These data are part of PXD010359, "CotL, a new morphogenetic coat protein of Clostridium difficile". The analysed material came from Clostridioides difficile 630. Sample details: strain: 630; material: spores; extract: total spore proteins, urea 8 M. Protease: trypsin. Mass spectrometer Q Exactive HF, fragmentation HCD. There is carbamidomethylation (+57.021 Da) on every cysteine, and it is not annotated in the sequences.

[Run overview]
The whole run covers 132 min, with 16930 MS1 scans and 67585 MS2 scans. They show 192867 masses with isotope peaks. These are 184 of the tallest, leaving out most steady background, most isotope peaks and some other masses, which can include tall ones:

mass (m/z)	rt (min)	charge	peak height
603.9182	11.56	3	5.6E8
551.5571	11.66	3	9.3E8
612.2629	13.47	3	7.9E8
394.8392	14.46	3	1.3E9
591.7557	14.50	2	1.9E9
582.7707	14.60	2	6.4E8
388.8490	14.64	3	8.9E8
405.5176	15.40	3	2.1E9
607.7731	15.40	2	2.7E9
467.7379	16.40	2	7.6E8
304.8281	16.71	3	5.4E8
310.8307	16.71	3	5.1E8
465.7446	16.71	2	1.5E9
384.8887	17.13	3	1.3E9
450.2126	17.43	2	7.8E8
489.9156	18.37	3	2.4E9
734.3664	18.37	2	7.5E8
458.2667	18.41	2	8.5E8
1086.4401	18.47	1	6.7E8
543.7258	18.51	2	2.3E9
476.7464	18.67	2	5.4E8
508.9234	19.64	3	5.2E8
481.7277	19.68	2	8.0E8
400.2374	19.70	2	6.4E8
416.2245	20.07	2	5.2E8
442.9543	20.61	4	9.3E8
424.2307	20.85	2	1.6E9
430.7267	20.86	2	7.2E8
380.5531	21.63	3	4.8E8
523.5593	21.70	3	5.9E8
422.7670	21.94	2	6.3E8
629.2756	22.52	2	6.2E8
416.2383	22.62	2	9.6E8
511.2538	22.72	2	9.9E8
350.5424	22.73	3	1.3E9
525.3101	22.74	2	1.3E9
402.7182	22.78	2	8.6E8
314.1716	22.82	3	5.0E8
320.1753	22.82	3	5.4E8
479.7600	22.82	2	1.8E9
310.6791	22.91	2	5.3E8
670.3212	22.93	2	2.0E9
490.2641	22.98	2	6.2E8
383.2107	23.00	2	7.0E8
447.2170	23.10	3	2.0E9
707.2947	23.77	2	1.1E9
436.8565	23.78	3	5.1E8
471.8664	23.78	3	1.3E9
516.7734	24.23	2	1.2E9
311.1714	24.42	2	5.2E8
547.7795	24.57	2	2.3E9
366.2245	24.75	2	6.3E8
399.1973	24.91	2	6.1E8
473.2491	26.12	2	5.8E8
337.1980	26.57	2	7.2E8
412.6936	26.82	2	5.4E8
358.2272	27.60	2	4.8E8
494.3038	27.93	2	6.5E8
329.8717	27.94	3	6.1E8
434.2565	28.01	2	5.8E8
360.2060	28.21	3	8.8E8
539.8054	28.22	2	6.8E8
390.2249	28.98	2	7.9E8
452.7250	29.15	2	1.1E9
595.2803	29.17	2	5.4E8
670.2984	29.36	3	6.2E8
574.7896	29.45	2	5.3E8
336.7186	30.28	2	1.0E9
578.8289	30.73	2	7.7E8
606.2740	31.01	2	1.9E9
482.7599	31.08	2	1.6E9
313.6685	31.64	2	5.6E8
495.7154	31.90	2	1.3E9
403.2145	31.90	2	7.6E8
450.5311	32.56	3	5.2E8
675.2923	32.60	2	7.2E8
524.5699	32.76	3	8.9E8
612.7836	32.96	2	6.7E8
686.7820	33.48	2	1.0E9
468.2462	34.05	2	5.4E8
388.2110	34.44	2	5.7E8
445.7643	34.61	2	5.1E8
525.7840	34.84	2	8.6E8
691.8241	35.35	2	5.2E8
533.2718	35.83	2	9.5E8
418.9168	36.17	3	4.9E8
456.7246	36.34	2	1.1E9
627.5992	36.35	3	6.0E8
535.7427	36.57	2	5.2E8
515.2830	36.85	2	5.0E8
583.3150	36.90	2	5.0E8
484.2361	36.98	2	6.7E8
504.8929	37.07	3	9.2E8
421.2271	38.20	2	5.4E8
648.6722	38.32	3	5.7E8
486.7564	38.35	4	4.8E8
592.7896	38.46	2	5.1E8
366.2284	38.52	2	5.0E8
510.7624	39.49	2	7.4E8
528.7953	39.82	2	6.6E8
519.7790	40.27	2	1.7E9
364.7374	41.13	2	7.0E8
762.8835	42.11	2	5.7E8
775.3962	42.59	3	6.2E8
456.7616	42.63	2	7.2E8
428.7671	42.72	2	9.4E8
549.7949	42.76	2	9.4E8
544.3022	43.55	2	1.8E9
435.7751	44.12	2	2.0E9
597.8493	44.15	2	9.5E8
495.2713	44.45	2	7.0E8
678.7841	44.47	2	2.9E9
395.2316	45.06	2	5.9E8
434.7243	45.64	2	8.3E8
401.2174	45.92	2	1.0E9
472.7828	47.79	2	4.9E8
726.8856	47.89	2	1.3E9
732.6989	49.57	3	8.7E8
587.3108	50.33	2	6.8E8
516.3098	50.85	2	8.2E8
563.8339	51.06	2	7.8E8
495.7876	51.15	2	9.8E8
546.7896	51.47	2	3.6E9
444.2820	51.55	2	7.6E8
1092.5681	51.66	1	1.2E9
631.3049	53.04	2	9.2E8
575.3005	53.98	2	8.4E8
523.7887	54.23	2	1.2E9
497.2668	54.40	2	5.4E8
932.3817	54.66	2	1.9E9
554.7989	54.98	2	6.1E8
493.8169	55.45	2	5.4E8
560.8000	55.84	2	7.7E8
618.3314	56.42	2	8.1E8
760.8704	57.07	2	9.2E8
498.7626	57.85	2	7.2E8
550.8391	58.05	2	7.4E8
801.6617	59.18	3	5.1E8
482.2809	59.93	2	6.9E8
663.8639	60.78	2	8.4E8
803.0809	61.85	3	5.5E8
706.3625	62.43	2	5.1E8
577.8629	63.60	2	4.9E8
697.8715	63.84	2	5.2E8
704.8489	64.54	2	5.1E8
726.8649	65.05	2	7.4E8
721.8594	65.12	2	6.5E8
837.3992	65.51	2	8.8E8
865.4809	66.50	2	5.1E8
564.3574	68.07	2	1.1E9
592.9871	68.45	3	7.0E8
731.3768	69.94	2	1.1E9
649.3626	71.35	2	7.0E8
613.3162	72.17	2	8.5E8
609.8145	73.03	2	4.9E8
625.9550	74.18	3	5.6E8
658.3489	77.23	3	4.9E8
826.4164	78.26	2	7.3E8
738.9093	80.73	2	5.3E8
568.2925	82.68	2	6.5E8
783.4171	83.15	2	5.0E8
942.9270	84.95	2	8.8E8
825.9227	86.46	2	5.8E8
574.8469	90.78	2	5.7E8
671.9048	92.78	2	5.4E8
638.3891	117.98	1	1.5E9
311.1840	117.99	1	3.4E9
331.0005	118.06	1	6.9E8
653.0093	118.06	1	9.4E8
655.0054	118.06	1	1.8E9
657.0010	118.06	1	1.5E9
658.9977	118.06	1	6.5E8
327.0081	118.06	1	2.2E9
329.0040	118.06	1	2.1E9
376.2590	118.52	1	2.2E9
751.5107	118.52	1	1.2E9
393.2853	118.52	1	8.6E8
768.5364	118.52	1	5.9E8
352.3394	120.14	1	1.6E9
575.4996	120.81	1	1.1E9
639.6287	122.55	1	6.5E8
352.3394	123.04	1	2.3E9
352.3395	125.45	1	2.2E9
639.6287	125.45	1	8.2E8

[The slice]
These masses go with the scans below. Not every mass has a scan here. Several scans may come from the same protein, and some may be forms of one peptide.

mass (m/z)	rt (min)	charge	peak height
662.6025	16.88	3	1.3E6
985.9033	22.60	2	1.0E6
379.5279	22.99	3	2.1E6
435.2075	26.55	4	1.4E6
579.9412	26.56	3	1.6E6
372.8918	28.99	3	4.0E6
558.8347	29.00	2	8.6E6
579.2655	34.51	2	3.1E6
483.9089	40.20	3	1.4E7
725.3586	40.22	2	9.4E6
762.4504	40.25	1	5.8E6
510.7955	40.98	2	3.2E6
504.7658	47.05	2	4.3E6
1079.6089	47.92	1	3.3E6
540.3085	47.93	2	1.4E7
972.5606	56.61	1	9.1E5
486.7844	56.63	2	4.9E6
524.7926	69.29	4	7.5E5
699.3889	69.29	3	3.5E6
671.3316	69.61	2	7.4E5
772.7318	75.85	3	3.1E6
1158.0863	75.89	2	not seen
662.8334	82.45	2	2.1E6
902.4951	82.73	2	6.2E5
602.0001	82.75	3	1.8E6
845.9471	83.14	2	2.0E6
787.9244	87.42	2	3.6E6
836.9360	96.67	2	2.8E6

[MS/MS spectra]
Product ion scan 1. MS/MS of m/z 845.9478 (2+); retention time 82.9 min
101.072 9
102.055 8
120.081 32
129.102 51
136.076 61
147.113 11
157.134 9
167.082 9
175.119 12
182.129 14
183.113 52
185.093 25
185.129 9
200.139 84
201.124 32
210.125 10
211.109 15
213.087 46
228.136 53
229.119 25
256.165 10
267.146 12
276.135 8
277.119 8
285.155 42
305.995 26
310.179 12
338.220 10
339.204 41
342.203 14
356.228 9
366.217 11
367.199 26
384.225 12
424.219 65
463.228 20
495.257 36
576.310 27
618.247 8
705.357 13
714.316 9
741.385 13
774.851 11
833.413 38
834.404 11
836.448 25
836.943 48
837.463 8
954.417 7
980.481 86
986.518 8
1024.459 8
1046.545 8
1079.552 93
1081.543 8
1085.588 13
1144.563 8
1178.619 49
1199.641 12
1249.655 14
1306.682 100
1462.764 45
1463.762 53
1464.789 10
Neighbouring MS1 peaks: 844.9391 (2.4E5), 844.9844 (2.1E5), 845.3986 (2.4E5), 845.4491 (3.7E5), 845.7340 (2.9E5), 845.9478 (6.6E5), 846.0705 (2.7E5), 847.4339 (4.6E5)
ID: QVGVGAVVFQELSNSR via the M+1 peak (0.99)
Protein: Arginine--tRNA ligase (argS, Q189Q7)
What each peak is: y1 +R (175.12) | y4 +SNS (463.23) | y5 +L (576.31) | y6 +E (705.36) | y7 +Q (833.41) | y8 +F (980.48) | y9 +V (1079.55) | y10 +V (1178.62) | y11 +A (1249.66) | y12 +G (1306.68) | y14 +GV (1462.76) | b2 +QV (228.14) | b3 +G (285.16) | b4 +V (384.23) | b2-H2O (210.13) | b2-NH3 (211.11) | b3-H2O (267.15) | b4-H2O (366.22) | b4-NH3 (367.20) | b5-NH3 (424.22) | b6-NH3 (495.26) | a1 (101.07) | a2 (200.14) | a4 (356.23) | parent-H2O(2+) (836.45) | parent-NH3(2+) (836.94) | int LS-H2O (183.11) | int LS (201.12) | int VGV (256.17) | int FQ (276.14) | immonium E (102.06) | immonium F (120.08) | y14 iso1 (1463.76)

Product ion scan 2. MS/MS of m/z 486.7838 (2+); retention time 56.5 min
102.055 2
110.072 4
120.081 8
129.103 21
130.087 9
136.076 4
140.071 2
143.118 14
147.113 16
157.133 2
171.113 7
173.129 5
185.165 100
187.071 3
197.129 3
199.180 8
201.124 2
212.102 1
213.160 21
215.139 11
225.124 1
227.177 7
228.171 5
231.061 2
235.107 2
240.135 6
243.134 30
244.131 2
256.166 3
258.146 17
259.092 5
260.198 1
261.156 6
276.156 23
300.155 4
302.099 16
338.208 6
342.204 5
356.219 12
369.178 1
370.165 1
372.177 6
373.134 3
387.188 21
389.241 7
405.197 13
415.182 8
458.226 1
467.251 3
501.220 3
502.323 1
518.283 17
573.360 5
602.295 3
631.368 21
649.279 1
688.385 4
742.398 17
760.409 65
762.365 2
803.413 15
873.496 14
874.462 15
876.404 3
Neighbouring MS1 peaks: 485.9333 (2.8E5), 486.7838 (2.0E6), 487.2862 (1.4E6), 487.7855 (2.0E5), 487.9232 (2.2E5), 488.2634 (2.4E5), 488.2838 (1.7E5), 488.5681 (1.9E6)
ID: VIELLEEK (0.99)
Protein: Arginine--tRNA ligase (argS, Q189Q7)
What each peak is: y1 +K (147.11) | y2 +E (276.16) | y3 +E (405.20) | y4 +L (518.28) | y5 +L (631.37) | y6 +E (760.41) | y7 +I (873.50) | b2 +VI (213.16) | b3 +E (342.20) | y1-H2O (129.10) | y1-NH3 (130.09) | y2-H2O (258.15) | y3-H2O (387.19) | y6-H2O (742.40) | a2 (185.17) | int LL-CO (199.18) | int IE-CO (215.14) | int IE-H2O (225.12) | int LL (227.18) | int IE (243.13) | int EE (259.09) | int IEL-H2O (338.21) | int IEL (356.22) | int LEE (372.18) | immonium E (102.06)

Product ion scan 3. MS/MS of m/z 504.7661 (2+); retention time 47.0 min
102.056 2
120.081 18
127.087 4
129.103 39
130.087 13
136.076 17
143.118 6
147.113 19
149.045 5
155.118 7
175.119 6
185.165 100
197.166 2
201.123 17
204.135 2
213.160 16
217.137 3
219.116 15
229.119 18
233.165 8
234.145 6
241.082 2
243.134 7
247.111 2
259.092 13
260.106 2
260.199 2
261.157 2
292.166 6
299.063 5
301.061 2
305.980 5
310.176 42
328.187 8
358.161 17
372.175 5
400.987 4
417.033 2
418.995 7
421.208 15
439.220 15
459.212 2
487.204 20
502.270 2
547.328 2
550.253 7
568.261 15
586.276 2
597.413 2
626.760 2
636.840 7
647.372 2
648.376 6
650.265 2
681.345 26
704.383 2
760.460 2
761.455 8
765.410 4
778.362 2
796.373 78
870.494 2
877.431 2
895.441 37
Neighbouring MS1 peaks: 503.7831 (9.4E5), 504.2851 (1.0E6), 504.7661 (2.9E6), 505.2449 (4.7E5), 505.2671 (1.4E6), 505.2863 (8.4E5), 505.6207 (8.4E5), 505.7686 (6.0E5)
ID: IVDLEEYK (0.99)
Protein: Arginine--tRNA ligase (argS, Q189Q7)
What each peak is: y1 +K (147.11) | y2 +Y (310.18) | y3 +E (439.22) | y4 +E (568.26) | y5 +L (681.35) | y6 +D (796.37) | y7 +V (895.44) | b2 +IV (213.16) | b3 +D (328.19) | y1-H2O (129.10) | y1-NH3 (130.09) | y2-H2O (292.17) | y3-H2O (421.21) | y4-H2O (550.25) | y6-H2O (778.36) | y7-H2O (877.43) | a2 (185.17) | int DL-CO (201.12) | int DL (229.12) | int EE-H2O (241.08) | int LE (243.13) | int EE (259.09) | int DLE (358.16) | int LEE (372.18) | int DLEE (487.20) | immonium E (102.06) | immonium Y (136.08)

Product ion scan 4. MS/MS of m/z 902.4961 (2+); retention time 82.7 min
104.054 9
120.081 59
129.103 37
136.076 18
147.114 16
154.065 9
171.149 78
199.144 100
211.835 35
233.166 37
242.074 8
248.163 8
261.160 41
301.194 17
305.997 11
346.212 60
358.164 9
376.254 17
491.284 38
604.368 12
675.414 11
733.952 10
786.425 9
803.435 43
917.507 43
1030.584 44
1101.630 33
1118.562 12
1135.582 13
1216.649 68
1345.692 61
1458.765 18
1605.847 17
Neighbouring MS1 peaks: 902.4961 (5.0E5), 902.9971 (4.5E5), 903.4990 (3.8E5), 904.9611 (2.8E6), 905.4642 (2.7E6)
ID: VVFLEDALNQAIDKTK (0.99)
Protein: Arginine--tRNA ligase (argS, Q189Q7)
What each peak is: y1 +K (147.11) | y2 +T (248.16) | y3 +K (376.25) | y4 +D (491.28) | y5 +I (604.37) | y6 +A (675.41) | y8 +NQ (917.51) | y9 +L (1030.58) | y10 +A (1101.63) | y11 +D (1216.65) | y12 +E (1345.69) | y13 +L (1458.77) | y14 +F (1605.85) | y14(2+) (803.44) | b2 +VV (199.14) | b3 +F (346.21) | y1-H2O (129.10) | y7-NH3 (786.43) | a2 (171.15) | int FL-CO (233.17) | int FL (261.16) | int LED (358.16) | immonium F (120.08)

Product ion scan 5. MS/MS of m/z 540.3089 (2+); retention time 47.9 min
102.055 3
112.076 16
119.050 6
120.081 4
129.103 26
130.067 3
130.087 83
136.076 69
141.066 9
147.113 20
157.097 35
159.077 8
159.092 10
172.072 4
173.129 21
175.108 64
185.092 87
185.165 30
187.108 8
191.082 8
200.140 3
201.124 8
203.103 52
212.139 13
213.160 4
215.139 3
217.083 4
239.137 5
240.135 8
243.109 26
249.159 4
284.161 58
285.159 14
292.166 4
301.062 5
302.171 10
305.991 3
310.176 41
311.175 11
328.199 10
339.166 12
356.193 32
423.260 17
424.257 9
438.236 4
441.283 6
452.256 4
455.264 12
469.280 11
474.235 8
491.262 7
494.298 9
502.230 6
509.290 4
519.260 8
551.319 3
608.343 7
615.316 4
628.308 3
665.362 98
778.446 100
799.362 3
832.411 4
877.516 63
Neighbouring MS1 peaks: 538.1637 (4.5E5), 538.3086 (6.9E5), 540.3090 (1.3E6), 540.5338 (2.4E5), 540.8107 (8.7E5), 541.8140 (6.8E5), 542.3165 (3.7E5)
ID: TTVIGNALYK (0.99)
Protein: Arginine--tRNA ligase (argS, Q189Q7)
What each peak is: y1 +K (147.11) | y2 +Y (310.18) | y3 +L (423.26) | y4 +A (494.30) | y5 +N (608.34) | y6 +G (665.36) | y7 +I (778.45) | y8 +V (877.52) | b2 +TT (203.10) | b3 +V (302.17) | y1-H2O (129.10) | y1-NH3 (130.09) | y2-H2O (292.17) | b2-H2O (185.09) | b3-H2O (284.16) | a2 (175.11) | int GN (172.07) | int TV-CO (173.13) | int VI-CO (185.17) | int TV (201.12) | int VI (213.16) | int GNA (243.11) | int IGN (285.16) | int IGNA (356.19) | immonium Y (136.08)

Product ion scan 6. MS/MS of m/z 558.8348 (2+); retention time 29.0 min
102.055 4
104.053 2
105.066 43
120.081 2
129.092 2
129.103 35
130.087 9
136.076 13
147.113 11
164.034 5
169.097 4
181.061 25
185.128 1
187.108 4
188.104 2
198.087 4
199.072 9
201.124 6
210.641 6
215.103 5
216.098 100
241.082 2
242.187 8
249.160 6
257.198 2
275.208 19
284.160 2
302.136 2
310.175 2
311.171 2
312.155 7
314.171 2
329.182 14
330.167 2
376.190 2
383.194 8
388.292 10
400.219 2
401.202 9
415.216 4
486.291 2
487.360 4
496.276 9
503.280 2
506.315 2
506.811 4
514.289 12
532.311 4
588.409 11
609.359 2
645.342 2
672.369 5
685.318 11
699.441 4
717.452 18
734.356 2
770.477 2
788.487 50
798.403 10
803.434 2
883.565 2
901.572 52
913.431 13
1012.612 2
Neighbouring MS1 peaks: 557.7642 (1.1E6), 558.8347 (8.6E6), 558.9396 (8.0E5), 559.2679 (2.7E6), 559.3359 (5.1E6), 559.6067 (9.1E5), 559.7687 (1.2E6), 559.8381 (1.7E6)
ID: SQLAETVIKK (0.99)
Protein: Arginine--tRNA ligase (argS, Q189Q7)
What each peak is: y1 +K (147.11) | y2 +K (275.21) | y3 +I (388.29) | y4 +V (487.36) | y5 +T (588.41) | y6 +E (717.45) | y7 +A (788.49) | y8 +L (901.57) | b2 +SQ (216.10) | b3 +L (329.18) | b4 +A (400.22) | y1-H2O (129.10) | y1-NH3 (130.09) | y2-H2O (257.20) | y6-H2O (699.44) | y7-H2O (770.48) | y8-H2O (883.57) | y9-NH3 (1012.61) | y9-H2O(2+) (506.32) | y9-NH3(2+) (506.81) | b2-H2O (198.09) | b2-NH3 (199.07) | b3-H2O (311.17) | b3-NH3 (312.16) | b4-NH3 (383.19) | a2 (188.10) | int LA (185.13) | int TV (201.12) | int IK (242.19) | int AET (302.14) | int LAE (314.17) | int ETV (330.17) | int AETV (401.20) | int LAET (415.22) | immonium E (102.06)

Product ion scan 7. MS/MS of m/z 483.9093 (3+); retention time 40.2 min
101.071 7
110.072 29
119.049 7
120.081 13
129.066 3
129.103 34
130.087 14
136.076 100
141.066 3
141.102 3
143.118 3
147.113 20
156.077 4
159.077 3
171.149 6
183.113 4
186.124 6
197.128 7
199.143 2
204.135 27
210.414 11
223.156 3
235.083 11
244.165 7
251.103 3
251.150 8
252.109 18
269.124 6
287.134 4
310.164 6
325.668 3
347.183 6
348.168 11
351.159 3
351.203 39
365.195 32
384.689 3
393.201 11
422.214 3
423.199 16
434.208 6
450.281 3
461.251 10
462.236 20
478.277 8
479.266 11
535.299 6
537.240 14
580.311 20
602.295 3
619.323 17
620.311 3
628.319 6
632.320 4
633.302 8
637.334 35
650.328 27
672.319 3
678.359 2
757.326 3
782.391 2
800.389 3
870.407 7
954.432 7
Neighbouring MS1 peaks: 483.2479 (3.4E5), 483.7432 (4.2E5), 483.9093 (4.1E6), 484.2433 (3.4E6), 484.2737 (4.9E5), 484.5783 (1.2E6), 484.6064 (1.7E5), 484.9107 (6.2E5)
ID: INHLGDYGTQFGK (0.99)
Protein: Arginine--tRNA ligase (argS, Q189Q7)
What each peak is: y1 +K (147.11) | y2 +G (204.14) | y3 +F (351.20) | y4 +Q (479.27) | y5 +T (580.31) | y6 +G (637.33) | y7 +Y (800.39) | b3 +INH (365.20) | b4 +L (478.28) | b5 +G (535.30) | b6 +D (650.33) | b6(2+) (325.67) | b8 +YG (870.41) | y1-H2O (129.10) | y1-NH3 (130.09) | y2-H2O (186.12) | y4-NH3 (462.24) | y6-H2O (619.32) | y6-NH3 (620.31) | y6-H2O(2+) (310.16) | y7-H2O (782.39) | b3-H2O (347.18) | b3-NH3 (348.17) | b4-NH3 (461.25) | b6-H2O (632.32) | b6-NH3 (633.30) | b9-NH3 (954.43) | a4 (450.28) | int GT-H2O (141.07) | int GT (159.08) | int HL-CO (223.16) | int HL (251.15) | int NH (252.11) | int GTQ-H2O (269.12) | int GTQ (287.13) | int NHLG (422.21) | int HLGD (423.20) | int GTQF (434.21) | immonium Q (101.07) | immonium H (110.07) | immonium F (120.08) | immonium Y (136.08)

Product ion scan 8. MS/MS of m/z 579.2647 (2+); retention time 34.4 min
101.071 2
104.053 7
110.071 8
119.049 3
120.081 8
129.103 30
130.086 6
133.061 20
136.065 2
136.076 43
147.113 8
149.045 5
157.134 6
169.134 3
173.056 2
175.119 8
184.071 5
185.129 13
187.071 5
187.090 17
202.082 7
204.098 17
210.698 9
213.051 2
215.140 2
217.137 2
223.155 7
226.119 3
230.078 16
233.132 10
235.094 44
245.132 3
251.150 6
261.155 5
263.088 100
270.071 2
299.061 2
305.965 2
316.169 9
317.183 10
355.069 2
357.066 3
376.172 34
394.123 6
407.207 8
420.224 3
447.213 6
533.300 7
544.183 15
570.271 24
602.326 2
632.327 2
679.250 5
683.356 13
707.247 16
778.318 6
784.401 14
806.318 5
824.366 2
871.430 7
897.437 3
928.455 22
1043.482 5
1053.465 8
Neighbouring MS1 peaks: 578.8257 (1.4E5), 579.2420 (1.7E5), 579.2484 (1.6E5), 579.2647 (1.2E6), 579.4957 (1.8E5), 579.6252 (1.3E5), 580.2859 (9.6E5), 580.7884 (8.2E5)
ID: NDGSTLYMTR (0.99)
Protein: Arginine--tRNA ligase (argS, Q189Q7)
What each peak is: y1 +R (175.12) | y3 +MT (407.21) | y4 +Y (570.27) | y5 +L (683.36) | y6 +T (784.40) | y7 +S (871.43) | y8 +G (928.46) | y9 +D (1043.48) | b2 +ND (230.08) | b2-NH3 (213.05) | b3-NH3 (270.07) | a2 (202.08) | immonium M (104.05) | immonium Y (136.08)

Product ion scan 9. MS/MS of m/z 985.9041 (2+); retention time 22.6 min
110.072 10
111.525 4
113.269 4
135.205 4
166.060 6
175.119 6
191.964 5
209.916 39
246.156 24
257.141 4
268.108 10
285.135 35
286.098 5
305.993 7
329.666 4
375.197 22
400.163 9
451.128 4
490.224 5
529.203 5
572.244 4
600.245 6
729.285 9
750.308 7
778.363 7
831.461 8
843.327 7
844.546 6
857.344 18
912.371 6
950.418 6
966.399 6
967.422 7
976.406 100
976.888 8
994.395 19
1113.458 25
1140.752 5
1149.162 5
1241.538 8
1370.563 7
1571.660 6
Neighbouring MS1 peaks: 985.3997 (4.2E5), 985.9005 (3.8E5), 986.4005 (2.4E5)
ID: FHDEAEQHPEMEDEAR via the M+1 peak (0.99)
Protein: Arginine--tRNA ligase (argS, Q189Q7)
What each peak is: y1 +R (175.12) | y2 +A (246.16) | y3 +E (375.20) | y4 +D (490.22) | y6 +ME (750.31) | y8 +PE (976.41) | y9 +H (1113.46) | y10 +Q (1241.54) | y11 +E (1370.56) | y14(2+) +DEA (843.33) | b2 +FH (285.14) | b3 +D (400.16) | b4 +E (529.20) | b5 +A (600.25) | b6 +E (729.29) | b7 +Q (857.34) | b8 +H (994.40) | a2 (257.14) | a5 (572.24) | a8 (966.40) | parent-NH3(2+) (976.89) | immonium H (110.07)

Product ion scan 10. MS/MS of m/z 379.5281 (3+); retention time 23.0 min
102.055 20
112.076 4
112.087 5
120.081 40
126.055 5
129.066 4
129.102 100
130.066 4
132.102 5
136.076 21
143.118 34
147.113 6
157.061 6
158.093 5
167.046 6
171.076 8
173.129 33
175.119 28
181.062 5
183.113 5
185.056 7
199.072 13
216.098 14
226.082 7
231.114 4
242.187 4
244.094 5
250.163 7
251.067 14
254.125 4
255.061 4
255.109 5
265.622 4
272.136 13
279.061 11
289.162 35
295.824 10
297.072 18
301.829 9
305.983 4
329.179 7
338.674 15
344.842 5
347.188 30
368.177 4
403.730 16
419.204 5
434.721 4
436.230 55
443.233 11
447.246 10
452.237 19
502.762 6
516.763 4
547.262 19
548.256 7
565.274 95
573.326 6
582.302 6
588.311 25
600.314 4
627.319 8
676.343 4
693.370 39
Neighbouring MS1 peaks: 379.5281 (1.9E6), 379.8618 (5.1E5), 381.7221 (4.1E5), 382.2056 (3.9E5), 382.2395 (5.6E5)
ID: NESLKEFNR (0.99)
Protein: Arginine--tRNA ligase (argS, Q189Q7)
What each peak is: y1 +R (175.12) | y2 +N (289.16) | y3 +F (436.23) | y4 +E (565.27) | y5 +K (693.37) | y5(2+) (347.19) | y6(2+) +L (403.73) | y7(2+) +S (447.25) | b2 +NE (244.09) | y1-NH3 (158.09) | y2-NH3 (272.14) | y3-NH3 (419.20) | y4-H2O (547.26) | y5-NH3 (676.34) | y5-NH3(2+) (338.67) | y8-H2O(2+) (502.76) | b2-H2O (226.08) | a2 (216.10) | int LK (242.19) | immonium E (102.06) | immonium R-NH3 (112.09) | immonium F (120.08)

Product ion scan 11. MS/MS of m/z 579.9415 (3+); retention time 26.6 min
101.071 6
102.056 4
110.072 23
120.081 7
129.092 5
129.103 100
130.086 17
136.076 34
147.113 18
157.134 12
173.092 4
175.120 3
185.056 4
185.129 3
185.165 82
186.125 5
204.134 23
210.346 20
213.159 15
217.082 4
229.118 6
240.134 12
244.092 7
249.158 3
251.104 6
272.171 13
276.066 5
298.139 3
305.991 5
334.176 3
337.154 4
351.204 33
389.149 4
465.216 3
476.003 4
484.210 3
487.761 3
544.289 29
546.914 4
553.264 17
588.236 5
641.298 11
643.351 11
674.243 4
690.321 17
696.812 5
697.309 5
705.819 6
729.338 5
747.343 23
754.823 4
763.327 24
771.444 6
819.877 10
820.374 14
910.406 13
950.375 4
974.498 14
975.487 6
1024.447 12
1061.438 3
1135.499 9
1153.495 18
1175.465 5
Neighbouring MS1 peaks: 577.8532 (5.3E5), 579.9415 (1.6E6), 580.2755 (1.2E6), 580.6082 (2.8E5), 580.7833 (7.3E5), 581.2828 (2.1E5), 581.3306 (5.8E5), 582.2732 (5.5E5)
ID: VLDEKENYGHSDFGK (0.99)
Protein: Arginine--tRNA ligase (argS, Q189Q7)
What each peak is: y1 +K (147.11) | y2 +G (204.13) | y3 +F (351.20) | y5 +SD (553.26) | y6 +H (690.32) | y7 +G (747.34) | y8 +Y (910.41) | y9 +N (1024.45) | y10 +E (1153.50) | y11(2+) +K (641.30) | y12(2+) +E (705.82) | y13(2+) +D (763.33) | y14(2+) +L (819.88) | y14(3+) (546.91) | b2 +VL (213.16) | y1-H2O (129.10) | y1-NH3 (130.09) | y2-H2O (186.13) | y3-NH3 (334.18) | y6-NH3(2+) (337.15) | y7-H2O (729.34) | y12-H2O(2+) (696.81) | y12-NH3(2+) (697.31) | y13-NH3(2+) (754.82) | a2 (185.17) | int LD (229.12) | int EN (244.09) | immonium E (102.06) | immonium H (110.07) | immonium F (120.08) | immonium Y (136.08) | y14(2+) iso1 (820.37)

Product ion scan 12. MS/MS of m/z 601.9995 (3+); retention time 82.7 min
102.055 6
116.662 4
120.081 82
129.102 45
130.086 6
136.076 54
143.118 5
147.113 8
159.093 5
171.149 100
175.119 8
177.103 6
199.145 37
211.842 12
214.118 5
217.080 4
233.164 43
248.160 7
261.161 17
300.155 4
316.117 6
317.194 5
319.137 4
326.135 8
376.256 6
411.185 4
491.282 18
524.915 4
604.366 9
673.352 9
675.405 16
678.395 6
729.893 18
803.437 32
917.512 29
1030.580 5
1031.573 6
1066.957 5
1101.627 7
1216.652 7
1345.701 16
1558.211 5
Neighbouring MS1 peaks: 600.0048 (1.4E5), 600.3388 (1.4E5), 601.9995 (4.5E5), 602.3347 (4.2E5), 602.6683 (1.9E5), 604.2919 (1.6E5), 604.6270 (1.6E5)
The same neutral mass as scan 4, at another charge and at about the same time. The peaks in common include scan 4's y4, y5, y6, y8, y9, y10, y11 and y12.
ID: VVFLEDALNQAIDKTK (0.99)
Protein: Arginine--tRNA ligase (argS, Q189Q7)
What each peak is: y1 +K (147.11) | y2 +T (248.16) | y3 +K (376.26) | y4 +D (491.28) | y5 +I (604.37) | y6 +A (675.41) | y8 +NQ (917.51) | y9 +L (1030.58) | y10 +A (1101.63) | y11 +D (1216.65) | y12 +E (1345.70) | y12(2+) (673.35) | y13(2+) +L (729.89) | b2 +VV (199.15) | y1-H2O (129.10) | y1-NH3 (130.09) | a2 (171.15) | int FL-CO (233.16) | int FL (261.16) | int DAL (300.16) | int EDA (316.12) | immonium E (102.06) | immonium F (120.08)

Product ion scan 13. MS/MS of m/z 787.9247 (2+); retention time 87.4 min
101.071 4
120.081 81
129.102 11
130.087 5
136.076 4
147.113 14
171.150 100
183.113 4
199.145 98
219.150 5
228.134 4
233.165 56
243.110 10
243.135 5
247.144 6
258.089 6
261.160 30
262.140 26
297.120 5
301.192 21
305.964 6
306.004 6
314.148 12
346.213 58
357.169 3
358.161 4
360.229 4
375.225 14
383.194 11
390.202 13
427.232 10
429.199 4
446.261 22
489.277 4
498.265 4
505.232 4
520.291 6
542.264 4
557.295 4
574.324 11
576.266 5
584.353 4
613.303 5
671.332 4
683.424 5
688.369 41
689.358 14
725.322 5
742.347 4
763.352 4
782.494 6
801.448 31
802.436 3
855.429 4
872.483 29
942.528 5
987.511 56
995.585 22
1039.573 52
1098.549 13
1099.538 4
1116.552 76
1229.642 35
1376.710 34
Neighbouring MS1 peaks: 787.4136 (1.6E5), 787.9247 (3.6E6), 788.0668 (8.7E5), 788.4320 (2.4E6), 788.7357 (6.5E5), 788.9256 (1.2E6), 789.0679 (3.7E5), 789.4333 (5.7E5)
Against scan 12, this peptide measures about 229.14 Da lighter. Shared peaks include that scan's b2 and y1. Shifted by that mass: scan 12's y4 to 262.14 (y2 here), y5 to 375.23 (y3 here), y6 to 446.26 (y4 here), y8 to 688.37 (y6 here), y9 to 801.45 (y7 here).
ID: VVFLEDALNQAIDK (0.99)
Protein: Arginine--tRNA ligase (argS, Q189Q7)
What each peak is: y1 +K (147.11) | y2 +D (262.14) | y3 +I (375.23) | y4 +A (446.26) | y5 +Q (574.32) | y6 +N (688.37) | y7 +L (801.45) | y8 +A (872.48) | y9 +D (987.51) | y10 +E (1116.55) | y11 +L (1229.64) | y12 +F (1376.71) | b2 +VV (199.15) | b3 +F (346.21) | y1-H2O (129.10) | y1-NH3 (130.09) | y5-NH3 (557.30) | y6-NH3 (671.33) | y10-H2O (1098.55) | y10-NH3 (1099.54) | a2 (171.15) | int VF-CO (219.15) | int LN (228.13) | int FL-CO (233.17) | int NQ (243.11) | int LE (243.14) | int VF (247.14) | int FL (261.16) | int NQA (314.15) | int LED (358.16) | int VFL (360.23) | int FLE (390.20) | int ALNQ (427.23) | int LEDA (429.20) | int FLED (505.23) | immonium Q (101.07) | immonium F (120.08)

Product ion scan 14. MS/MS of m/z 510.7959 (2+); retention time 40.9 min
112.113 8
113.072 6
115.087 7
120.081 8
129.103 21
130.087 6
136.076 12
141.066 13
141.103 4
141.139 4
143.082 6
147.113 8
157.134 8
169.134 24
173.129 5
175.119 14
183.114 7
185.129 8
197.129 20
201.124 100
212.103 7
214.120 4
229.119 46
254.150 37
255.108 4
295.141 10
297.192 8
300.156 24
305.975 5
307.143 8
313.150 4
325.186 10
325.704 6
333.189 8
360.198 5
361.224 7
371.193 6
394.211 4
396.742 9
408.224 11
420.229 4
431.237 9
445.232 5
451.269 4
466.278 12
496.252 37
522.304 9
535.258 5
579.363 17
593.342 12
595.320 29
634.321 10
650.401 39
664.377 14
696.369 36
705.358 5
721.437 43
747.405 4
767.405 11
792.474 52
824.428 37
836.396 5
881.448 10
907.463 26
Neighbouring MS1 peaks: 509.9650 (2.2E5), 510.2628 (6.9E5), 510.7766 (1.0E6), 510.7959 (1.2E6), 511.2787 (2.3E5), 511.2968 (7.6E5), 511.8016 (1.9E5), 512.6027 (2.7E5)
ID: DLAAAIYRK (0.99)
Protein: Arginine--tRNA ligase (argS, Q189Q7)
What each peak is: y1 +K (147.11) | y3 +YR (466.28) | y4 +I (579.36) | y5 +A (650.40) | y5(2+) (325.70) | y6 +A (721.44) | y6(2+) (361.22) | y7 +A (792.47) | y7(2+) (396.74) | b2 +DL (229.12) | b3 +A (300.16) | b4 +A (371.19) | y1-H2O (129.10) | y1-NH3 (130.09) | a2 (201.12) | int AA-CO (115.09) | int AA (143.08) | int LA-CO (157.13) | int LA (185.13) | int AAA (214.12) | immonium Y (136.08)

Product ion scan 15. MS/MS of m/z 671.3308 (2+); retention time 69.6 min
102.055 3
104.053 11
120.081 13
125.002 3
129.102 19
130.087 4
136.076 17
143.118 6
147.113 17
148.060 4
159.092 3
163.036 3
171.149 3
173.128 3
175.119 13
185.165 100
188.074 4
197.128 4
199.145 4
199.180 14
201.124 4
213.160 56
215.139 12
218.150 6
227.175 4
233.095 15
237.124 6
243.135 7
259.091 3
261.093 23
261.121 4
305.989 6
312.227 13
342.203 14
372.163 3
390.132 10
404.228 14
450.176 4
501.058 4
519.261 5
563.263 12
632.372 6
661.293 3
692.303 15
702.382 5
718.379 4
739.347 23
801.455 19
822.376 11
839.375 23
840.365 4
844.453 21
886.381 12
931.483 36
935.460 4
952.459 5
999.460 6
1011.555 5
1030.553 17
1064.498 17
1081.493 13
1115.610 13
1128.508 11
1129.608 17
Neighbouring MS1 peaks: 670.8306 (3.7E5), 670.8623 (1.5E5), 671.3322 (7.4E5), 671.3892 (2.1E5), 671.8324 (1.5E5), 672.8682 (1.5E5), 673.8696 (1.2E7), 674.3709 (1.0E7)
ID: VIELM[+15.9949]GYDWAK via the M+1 peak (0.99)
Protein: Arginine--tRNA ligase (argS, Q189Q7)
What each peak is: y1 +K (147.11) | y2 +A (218.15) | y3 +W (404.23) | y4 +D (519.26) | y6 +GY (739.35) | y7 +M[+15.9949] (886.38) | y8 +L (999.46) | y9 +E (1128.51) | b2 +VI (213.16) | b3 +E (342.20) | y1-H2O (129.10) | y1-NH3 (130.09) | y2-NH3 (201.12) | y7-CH4SO (822.38) | y8-CH4SO (935.46) | a2 (185.17) | immonium E (102.06) | immonium M (104.05) | immonium Y (136.08) | immonium W (159.09)

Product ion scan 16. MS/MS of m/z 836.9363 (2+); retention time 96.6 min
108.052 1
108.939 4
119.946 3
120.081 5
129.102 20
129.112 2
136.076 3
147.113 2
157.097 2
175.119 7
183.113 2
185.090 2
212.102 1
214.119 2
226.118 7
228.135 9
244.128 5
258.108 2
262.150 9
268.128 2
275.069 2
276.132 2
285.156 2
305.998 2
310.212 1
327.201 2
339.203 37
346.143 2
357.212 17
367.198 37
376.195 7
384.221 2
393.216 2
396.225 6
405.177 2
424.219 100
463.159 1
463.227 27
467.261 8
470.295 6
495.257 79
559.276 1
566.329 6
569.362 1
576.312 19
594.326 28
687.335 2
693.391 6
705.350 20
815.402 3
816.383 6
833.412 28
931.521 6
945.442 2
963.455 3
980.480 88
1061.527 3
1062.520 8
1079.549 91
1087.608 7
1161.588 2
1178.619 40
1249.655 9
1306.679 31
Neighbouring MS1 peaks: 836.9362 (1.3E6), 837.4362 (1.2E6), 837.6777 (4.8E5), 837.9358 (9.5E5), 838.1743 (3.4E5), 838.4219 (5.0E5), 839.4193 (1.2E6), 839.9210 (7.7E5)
ID: [-17.0265]-QVGVGAVVFQELSNSR (0.99)
Protein: Arginine--tRNA ligase (argS, Q189Q7)
What each peak is: y1 +R (175.12) | y2 +S (262.15) | y3 +N (376.20) | y4 +S (463.23) | y5 +L (576.31) | y6 +E (705.35) | y7 +Q (833.41) | y8 +F (980.48) | y9 +V (1079.55) | y10 +V (1178.62) | y11 +A (1249.66) | y12 +G (1306.68) | b3 +[-17.0265]-QVG (268.13) | b4 +V (367.20) | b5 +G (424.22) | b6 +A (495.26) | b7 +V (594.33) | b8 +V (693.39) | y7-H2O (815.40) | y7-NH3 (816.38) | y8-NH3 (963.46) | y9-NH3 (1062.52) | y10-NH3 (1161.59) | a2 (183.11) | a4 (339.20) | a5 (396.23) | a6 (467.26) | a7 (566.33) | int VG-CO (129.10) | int VG (157.10) | int GVG (214.12) | int VGA (228.14) | int QE (258.11) | int FQ (276.13) | int GVGA (285.16) | int VGAV (327.20) | int FQE (405.18) | immonium F (120.08) | immonium R (129.11)

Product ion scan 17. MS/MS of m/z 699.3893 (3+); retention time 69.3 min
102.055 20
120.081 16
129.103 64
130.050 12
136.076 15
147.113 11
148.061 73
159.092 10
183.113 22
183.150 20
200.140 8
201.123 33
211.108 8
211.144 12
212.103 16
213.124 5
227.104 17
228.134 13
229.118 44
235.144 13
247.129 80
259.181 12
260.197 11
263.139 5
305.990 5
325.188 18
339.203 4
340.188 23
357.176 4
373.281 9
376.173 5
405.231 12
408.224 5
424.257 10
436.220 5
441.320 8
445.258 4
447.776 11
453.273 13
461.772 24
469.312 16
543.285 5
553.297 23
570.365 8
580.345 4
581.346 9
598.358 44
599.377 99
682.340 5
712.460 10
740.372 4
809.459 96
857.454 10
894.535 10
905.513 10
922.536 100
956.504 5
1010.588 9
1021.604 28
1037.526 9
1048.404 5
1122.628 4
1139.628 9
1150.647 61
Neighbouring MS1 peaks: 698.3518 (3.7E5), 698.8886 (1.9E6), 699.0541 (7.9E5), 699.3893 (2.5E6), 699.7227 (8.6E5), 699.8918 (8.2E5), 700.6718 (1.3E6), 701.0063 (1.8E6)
ID: KWGEKEVVESNPIPELLK via the M+1 peak (0.90)
Protein: Arginine--tRNA ligase (argS, Q189Q7)
What each peak is: y1 +K (147.11) | y2 +L (260.20) | y3 +L (373.28) | y5 +PE (599.38) | y6 +I (712.46) | y9 +SNP (1010.59) | y10 +E (1139.63) | b7 (857.45) | b9(2+) +VE (543.29) | y1-H2O (129.10) | y8-H2O(2+) (453.27) | b6-H2O (740.37) | immonium E (102.06) | immonium W (159.09)

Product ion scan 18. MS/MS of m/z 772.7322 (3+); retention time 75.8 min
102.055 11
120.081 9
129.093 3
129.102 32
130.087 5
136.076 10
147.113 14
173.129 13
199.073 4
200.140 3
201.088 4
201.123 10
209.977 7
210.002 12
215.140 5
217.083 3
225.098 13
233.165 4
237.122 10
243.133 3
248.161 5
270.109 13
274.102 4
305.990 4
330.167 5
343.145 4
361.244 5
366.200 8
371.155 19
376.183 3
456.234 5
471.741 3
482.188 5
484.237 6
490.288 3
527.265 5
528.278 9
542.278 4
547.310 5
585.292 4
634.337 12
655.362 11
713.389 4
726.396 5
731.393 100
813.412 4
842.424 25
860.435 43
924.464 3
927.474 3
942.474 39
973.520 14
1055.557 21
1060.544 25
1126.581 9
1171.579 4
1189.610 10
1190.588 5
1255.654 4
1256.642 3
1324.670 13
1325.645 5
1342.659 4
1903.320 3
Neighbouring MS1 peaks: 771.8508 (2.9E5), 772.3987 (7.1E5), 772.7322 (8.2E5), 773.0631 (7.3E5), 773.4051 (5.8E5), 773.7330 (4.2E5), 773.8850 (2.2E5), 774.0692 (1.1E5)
ID: KAPNMIASELAESIEPSGEITK via the M+1 peak (0.99)
Protein: Arginine--tRNA ligase (argS, Q189Q7)
What each peak is: y1 +K (147.11) | y2 +T (248.16) | y3 +I (361.24) | y4 +E (490.29) | y5 +G (547.31) | y6 +S (634.34) | y7 +P (731.39) | y7(2+) (366.20) | y8 +E (860.44) | y9 +I (973.52) | y10 +S (1060.54) | y11 +E (1189.61) | b2 +KA (200.14) | b5 +PNM (542.28) | b6 +I (655.36) | b7 +A (726.40) | b9 +SE (942.47) | b9(2+) (471.74) | b10 +L (1055.56) | b10(2+) (528.28) | b11 +A (1126.58) | b12 +E (1255.65) | b13 +S (1342.66) | y1-H2O (129.10) | y1-NH3 (130.09) | y7-H2O (713.39) | y8-H2O (842.42) | y11-H2O (1171.58) | b9-H2O (924.46) | b13-H2O (1324.67) | b13-NH3 (1325.65) | int SI-CO (173.13) | int SE-H2O (199.07) | int AE (201.09) | int SI (201.12) | int IT (215.14) | int SE (217.08) | int EL (243.13) | int SGE (274.10) | int SEL (330.17) | int PNM (343.15) | int EPSG (371.16) | int PSGEI (484.24) | int PNMIA (527.27) | int PSGEIT (585.29) | immonium E (102.06)

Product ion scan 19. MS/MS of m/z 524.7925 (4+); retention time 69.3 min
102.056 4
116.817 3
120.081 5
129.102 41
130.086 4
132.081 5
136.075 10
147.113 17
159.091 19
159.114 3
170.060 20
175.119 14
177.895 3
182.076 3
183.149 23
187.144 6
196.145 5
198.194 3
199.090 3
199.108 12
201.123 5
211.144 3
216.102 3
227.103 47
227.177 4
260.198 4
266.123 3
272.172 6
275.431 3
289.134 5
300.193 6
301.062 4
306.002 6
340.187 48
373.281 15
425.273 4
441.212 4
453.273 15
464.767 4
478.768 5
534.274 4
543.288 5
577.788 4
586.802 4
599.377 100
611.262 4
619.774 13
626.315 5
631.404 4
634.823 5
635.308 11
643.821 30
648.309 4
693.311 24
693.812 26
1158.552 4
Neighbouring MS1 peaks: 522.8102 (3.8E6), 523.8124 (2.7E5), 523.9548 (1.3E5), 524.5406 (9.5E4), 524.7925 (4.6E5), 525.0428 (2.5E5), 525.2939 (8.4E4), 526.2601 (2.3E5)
ID: KWGEKEVVESNPIPELLK via the M+1 peak (0.90)
Protein: Arginine--tRNA ligase (argS, Q189Q7)
What each peak is: y1 +K (147.11) | y2 +L (260.20) | y3 +L (373.28) | y3(2+) (187.14) | y5 +PE (599.38) | y5(2+) (300.19) | b8(2+) (478.77) | b9(2+) +E (543.29) | b10(2+) +S (586.80) | b11(2+) +N (643.82) | y1-H2O (129.10) | y1-NH3 (130.09) | y8-H2O(2+) (453.27) | b9-H2O(2+) (534.27) | b10-H2O(2+) (577.79) | b11-H2O(2+) (634.82) | b11-NH3(2+) (635.31) | int IPE (340.19) | immonium E (102.06) | immonium W (159.09)

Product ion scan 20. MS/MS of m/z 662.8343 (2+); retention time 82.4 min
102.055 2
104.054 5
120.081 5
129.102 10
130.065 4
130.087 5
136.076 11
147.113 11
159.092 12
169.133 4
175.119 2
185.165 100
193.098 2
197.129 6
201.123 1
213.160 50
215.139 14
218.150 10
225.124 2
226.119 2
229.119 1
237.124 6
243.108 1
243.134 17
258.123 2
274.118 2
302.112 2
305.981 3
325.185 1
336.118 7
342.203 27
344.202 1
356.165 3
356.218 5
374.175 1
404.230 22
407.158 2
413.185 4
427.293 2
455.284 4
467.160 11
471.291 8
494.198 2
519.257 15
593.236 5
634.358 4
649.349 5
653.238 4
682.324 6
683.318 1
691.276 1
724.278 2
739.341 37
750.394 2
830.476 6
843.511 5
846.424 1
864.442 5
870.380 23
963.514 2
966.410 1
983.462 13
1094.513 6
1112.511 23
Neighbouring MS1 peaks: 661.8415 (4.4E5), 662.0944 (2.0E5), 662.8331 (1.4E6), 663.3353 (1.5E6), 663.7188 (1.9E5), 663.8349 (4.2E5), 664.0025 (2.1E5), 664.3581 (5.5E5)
ID: VIELMGYDWAK (0.99)
Protein: Arginine--tRNA ligase (argS, Q189Q7)
What each peak is: y1 +K (147.11) | y2 +A (218.15) | y3 +W (404.23) | y4 +D (519.26) | y5 +Y (682.32) | y6 +G (739.34) | y7 +M (870.38) | y8 +L (983.46) | y9 +E (1112.51) | b2 +VI (213.16) | b3 +E (342.20) | b4 +L (455.28) | y1-H2O (129.10) | y1-NH3 (130.09) | y2-NH3 (201.12) | a2 (185.17) | a4 (427.29) | int IE-CO (215.14) | int IE-H2O (225.12) | int IE (243.13) | int WA (258.12) | int DW-CO (274.12) | int DW (302.11) | int GYD (336.12) | int ELM-H2O (356.17) | int IEL (356.22) | int ELM (374.18) | int MGYD (467.16) | immonium E (102.06) | immonium M (104.05) | immonium Y (136.08) | immonium W (159.09)

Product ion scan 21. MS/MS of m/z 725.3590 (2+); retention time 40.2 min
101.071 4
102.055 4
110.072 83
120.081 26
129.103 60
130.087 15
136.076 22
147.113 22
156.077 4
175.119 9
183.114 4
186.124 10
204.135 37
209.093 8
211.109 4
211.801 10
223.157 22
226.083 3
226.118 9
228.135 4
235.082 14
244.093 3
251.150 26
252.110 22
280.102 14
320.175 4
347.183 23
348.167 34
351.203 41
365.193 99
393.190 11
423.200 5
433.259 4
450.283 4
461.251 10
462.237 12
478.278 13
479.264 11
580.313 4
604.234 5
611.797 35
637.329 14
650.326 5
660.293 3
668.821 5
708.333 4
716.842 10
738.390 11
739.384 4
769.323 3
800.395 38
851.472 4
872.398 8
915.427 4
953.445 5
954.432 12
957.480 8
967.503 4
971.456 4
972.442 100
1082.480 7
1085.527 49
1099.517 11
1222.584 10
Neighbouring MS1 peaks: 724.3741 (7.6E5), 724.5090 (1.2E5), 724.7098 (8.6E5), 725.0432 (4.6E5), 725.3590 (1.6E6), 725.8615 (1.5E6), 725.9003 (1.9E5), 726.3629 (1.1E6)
The same neutral mass as scan 7, at another charge and at about the same time. Shared peaks include that scan's b6, y1, y2, y3, y4, y5, y6 and y7.
ID: INHLGDYGTQFGK (0.99)
Protein: Arginine--tRNA ligase (argS, Q189Q7)
What each peak is: y1 +K (147.11) | y2 +G (204.14) | y3 +F (351.20) | y4 +Q (479.26) | y5 +T (580.31) | y6 +G (637.33) | y7 +Y (800.40) | y8 +D (915.43) | y9 +G (972.44) | y10 +L (1085.53) | y11 +H (1222.58) | y11(2+) (611.80) | y12(2+) +N (668.82) | b2 +IN (228.14) | b3 +H (365.19) | b4 +L (478.28) | b6 +GD (650.33) | b9 +YGT (971.46) | b10 +Q (1099.52) | y1-H2O (129.10) | y1-NH3 (130.09) | y2-H2O (186.12) | y4-NH3 (462.24) | b2-NH3 (211.11) | b3-H2O (347.18) | b3-NH3 (348.17) | b4-NH3 (461.25) | b9-H2O (953.45) | b9-NH3 (954.43) | a4 (450.28) | parent-NH3(2+) (716.84) | int HL-CO (223.16) | int HL (251.15) | int NH (252.11) | int HLGD (423.20) | immonium Q (101.07) | immonium H (110.07) | immonium F (120.08) | immonium Y (136.08)

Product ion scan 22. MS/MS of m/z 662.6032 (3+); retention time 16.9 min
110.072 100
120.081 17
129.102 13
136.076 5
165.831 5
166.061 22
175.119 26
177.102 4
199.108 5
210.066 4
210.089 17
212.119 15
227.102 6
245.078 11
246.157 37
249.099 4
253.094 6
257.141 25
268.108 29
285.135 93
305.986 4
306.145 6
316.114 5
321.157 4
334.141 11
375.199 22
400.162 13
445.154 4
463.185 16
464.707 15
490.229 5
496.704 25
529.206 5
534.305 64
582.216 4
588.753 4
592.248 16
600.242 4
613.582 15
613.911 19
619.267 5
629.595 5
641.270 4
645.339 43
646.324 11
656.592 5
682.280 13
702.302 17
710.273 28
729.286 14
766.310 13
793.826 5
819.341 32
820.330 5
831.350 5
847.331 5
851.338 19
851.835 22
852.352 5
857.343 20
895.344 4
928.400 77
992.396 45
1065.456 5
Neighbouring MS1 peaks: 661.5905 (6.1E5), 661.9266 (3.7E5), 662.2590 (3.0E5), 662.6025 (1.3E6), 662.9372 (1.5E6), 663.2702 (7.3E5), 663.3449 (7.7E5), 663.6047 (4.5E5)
ID: FHDEAEQHPEM[+15.9949]EDEAR (0.99)
Protein: Arginine--tRNA ligase (argS, Q189Q7)
What each peak is: y1 +R (175.12) | y2 +A (246.16) | y3 +E (375.20) | y4 +D (490.23) | y5 +E (619.27) | y6 +M[+15.9949] (766.31) | y7 +E (895.34) | y8 +P (992.40) | y8(2+) (496.70) | y13(2+) (793.83) | y14(2+) +D (851.34) | y15(3+) +H (613.58) | b2 +FH (285.14) | b3 +D (400.16) | b4 +E (529.21) | b5 +A (600.24) | b6 +E (729.29) | b7 +Q (857.34) | y6-CH4SO (702.30) | y7-CH4SO (831.35) | y8-CH4SO (928.40) | y8-CH4SO(2+) (464.71) | y9-CH4SO (1065.46) | y14-CH4SO(2+) (819.34) | a2 (257.14) | parent-CH4SO(3+) (641.27) | int PE-CO (199.11) | int PE (227.10) | int DE (245.08) | int HD (253.09) | int DEA (316.11) | int DEAE (445.15) | immonium H (110.07) | immonium F (120.08) | y14(2+) iso1 (851.84)

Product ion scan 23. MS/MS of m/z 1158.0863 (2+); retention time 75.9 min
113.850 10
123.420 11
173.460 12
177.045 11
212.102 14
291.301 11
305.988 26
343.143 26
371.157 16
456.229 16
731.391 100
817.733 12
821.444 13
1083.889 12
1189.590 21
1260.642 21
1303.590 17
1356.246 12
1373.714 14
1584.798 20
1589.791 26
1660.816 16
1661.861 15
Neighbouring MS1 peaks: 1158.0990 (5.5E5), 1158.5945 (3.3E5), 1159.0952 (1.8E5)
ID: KAPNMIASELAESIEPSGEITK (0.90)
Protein: Arginine--tRNA ligase (argS, Q189Q7)
What each peak is: y7 (731.39) | y11 (1189.59) | y12 +A (1260.64) | y13 +L (1373.71) | y15 +SE (1589.79) | y16 +A (1660.82) | b15 (1584.80) | int PN (212.10) | int PNM (343.14) | int EPSG (371.16) | int PNMI (456.23)

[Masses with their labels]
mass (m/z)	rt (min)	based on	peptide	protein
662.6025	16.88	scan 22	FHDEAEQHPEM[+15.9949]EDEAR	argS
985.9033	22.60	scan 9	FHDEAEQHPEMEDEAR via the M+1 peak	argS
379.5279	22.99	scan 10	NESLKEFNR	argS
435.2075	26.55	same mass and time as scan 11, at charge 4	VLDEKENYGHSDFGK	argS
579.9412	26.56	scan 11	VLDEKENYGHSDFGK	argS
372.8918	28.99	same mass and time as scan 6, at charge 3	SQLAETVIKK	argS
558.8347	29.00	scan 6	SQLAETVIKK	argS
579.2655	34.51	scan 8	NDGSTLYMTR	argS
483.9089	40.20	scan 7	INHLGDYGTQFGK	argS
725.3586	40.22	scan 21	INHLGDYGTQFGK	argS
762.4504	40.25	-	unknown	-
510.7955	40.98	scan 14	DLAAAIYRK	argS
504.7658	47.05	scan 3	IVDLEEYK	argS
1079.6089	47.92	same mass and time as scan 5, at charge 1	TTVIGNALYK	argS
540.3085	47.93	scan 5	TTVIGNALYK	argS
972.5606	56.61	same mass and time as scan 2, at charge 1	VIELLEEK	argS
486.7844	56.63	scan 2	VIELLEEK	argS
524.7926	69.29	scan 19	KWGEKEVVESNPIPELLK via the M+1 peak	argS
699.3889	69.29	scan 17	KWGEKEVVESNPIPELLK via the M+1 peak	argS
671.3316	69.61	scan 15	VIELM[+15.9949]GYDWAK via the M+1 peak	argS
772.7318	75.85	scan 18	KAPNMIASELAESIEPSGEITK via the M+1 peak	argS
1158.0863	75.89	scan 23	KAPNMIASELAESIEPSGEITK	argS
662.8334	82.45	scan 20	VIELMGYDWAK	argS
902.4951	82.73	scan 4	VVFLEDALNQAIDKTK	argS
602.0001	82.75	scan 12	VVFLEDALNQAIDKTK	argS
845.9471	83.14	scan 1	QVGVGAVVFQELSNSR via the M+1 peak	argS
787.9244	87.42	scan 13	VVFLEDALNQAIDK	argS
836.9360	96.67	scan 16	[-17.0265]-QVGVGAVVFQELSNSR	argS

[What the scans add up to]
- Scans 1, 2, 3, 4, 5, 6, 7, 8, 9, 10, 11, 12, 13, 14, 15, 16, 17, 18, 19, 20, 21, 22 and 23: 16 peptides of Arginine--tRNA ligase (argS, Q189Q7). These scans cover residues 52-73, 88-112, 136-145, 157-169, 176-193, 198-213, 235-243, 268-275, 286-293, 302-320, 346-356, 380-395 and 414-429 of its 566 residues.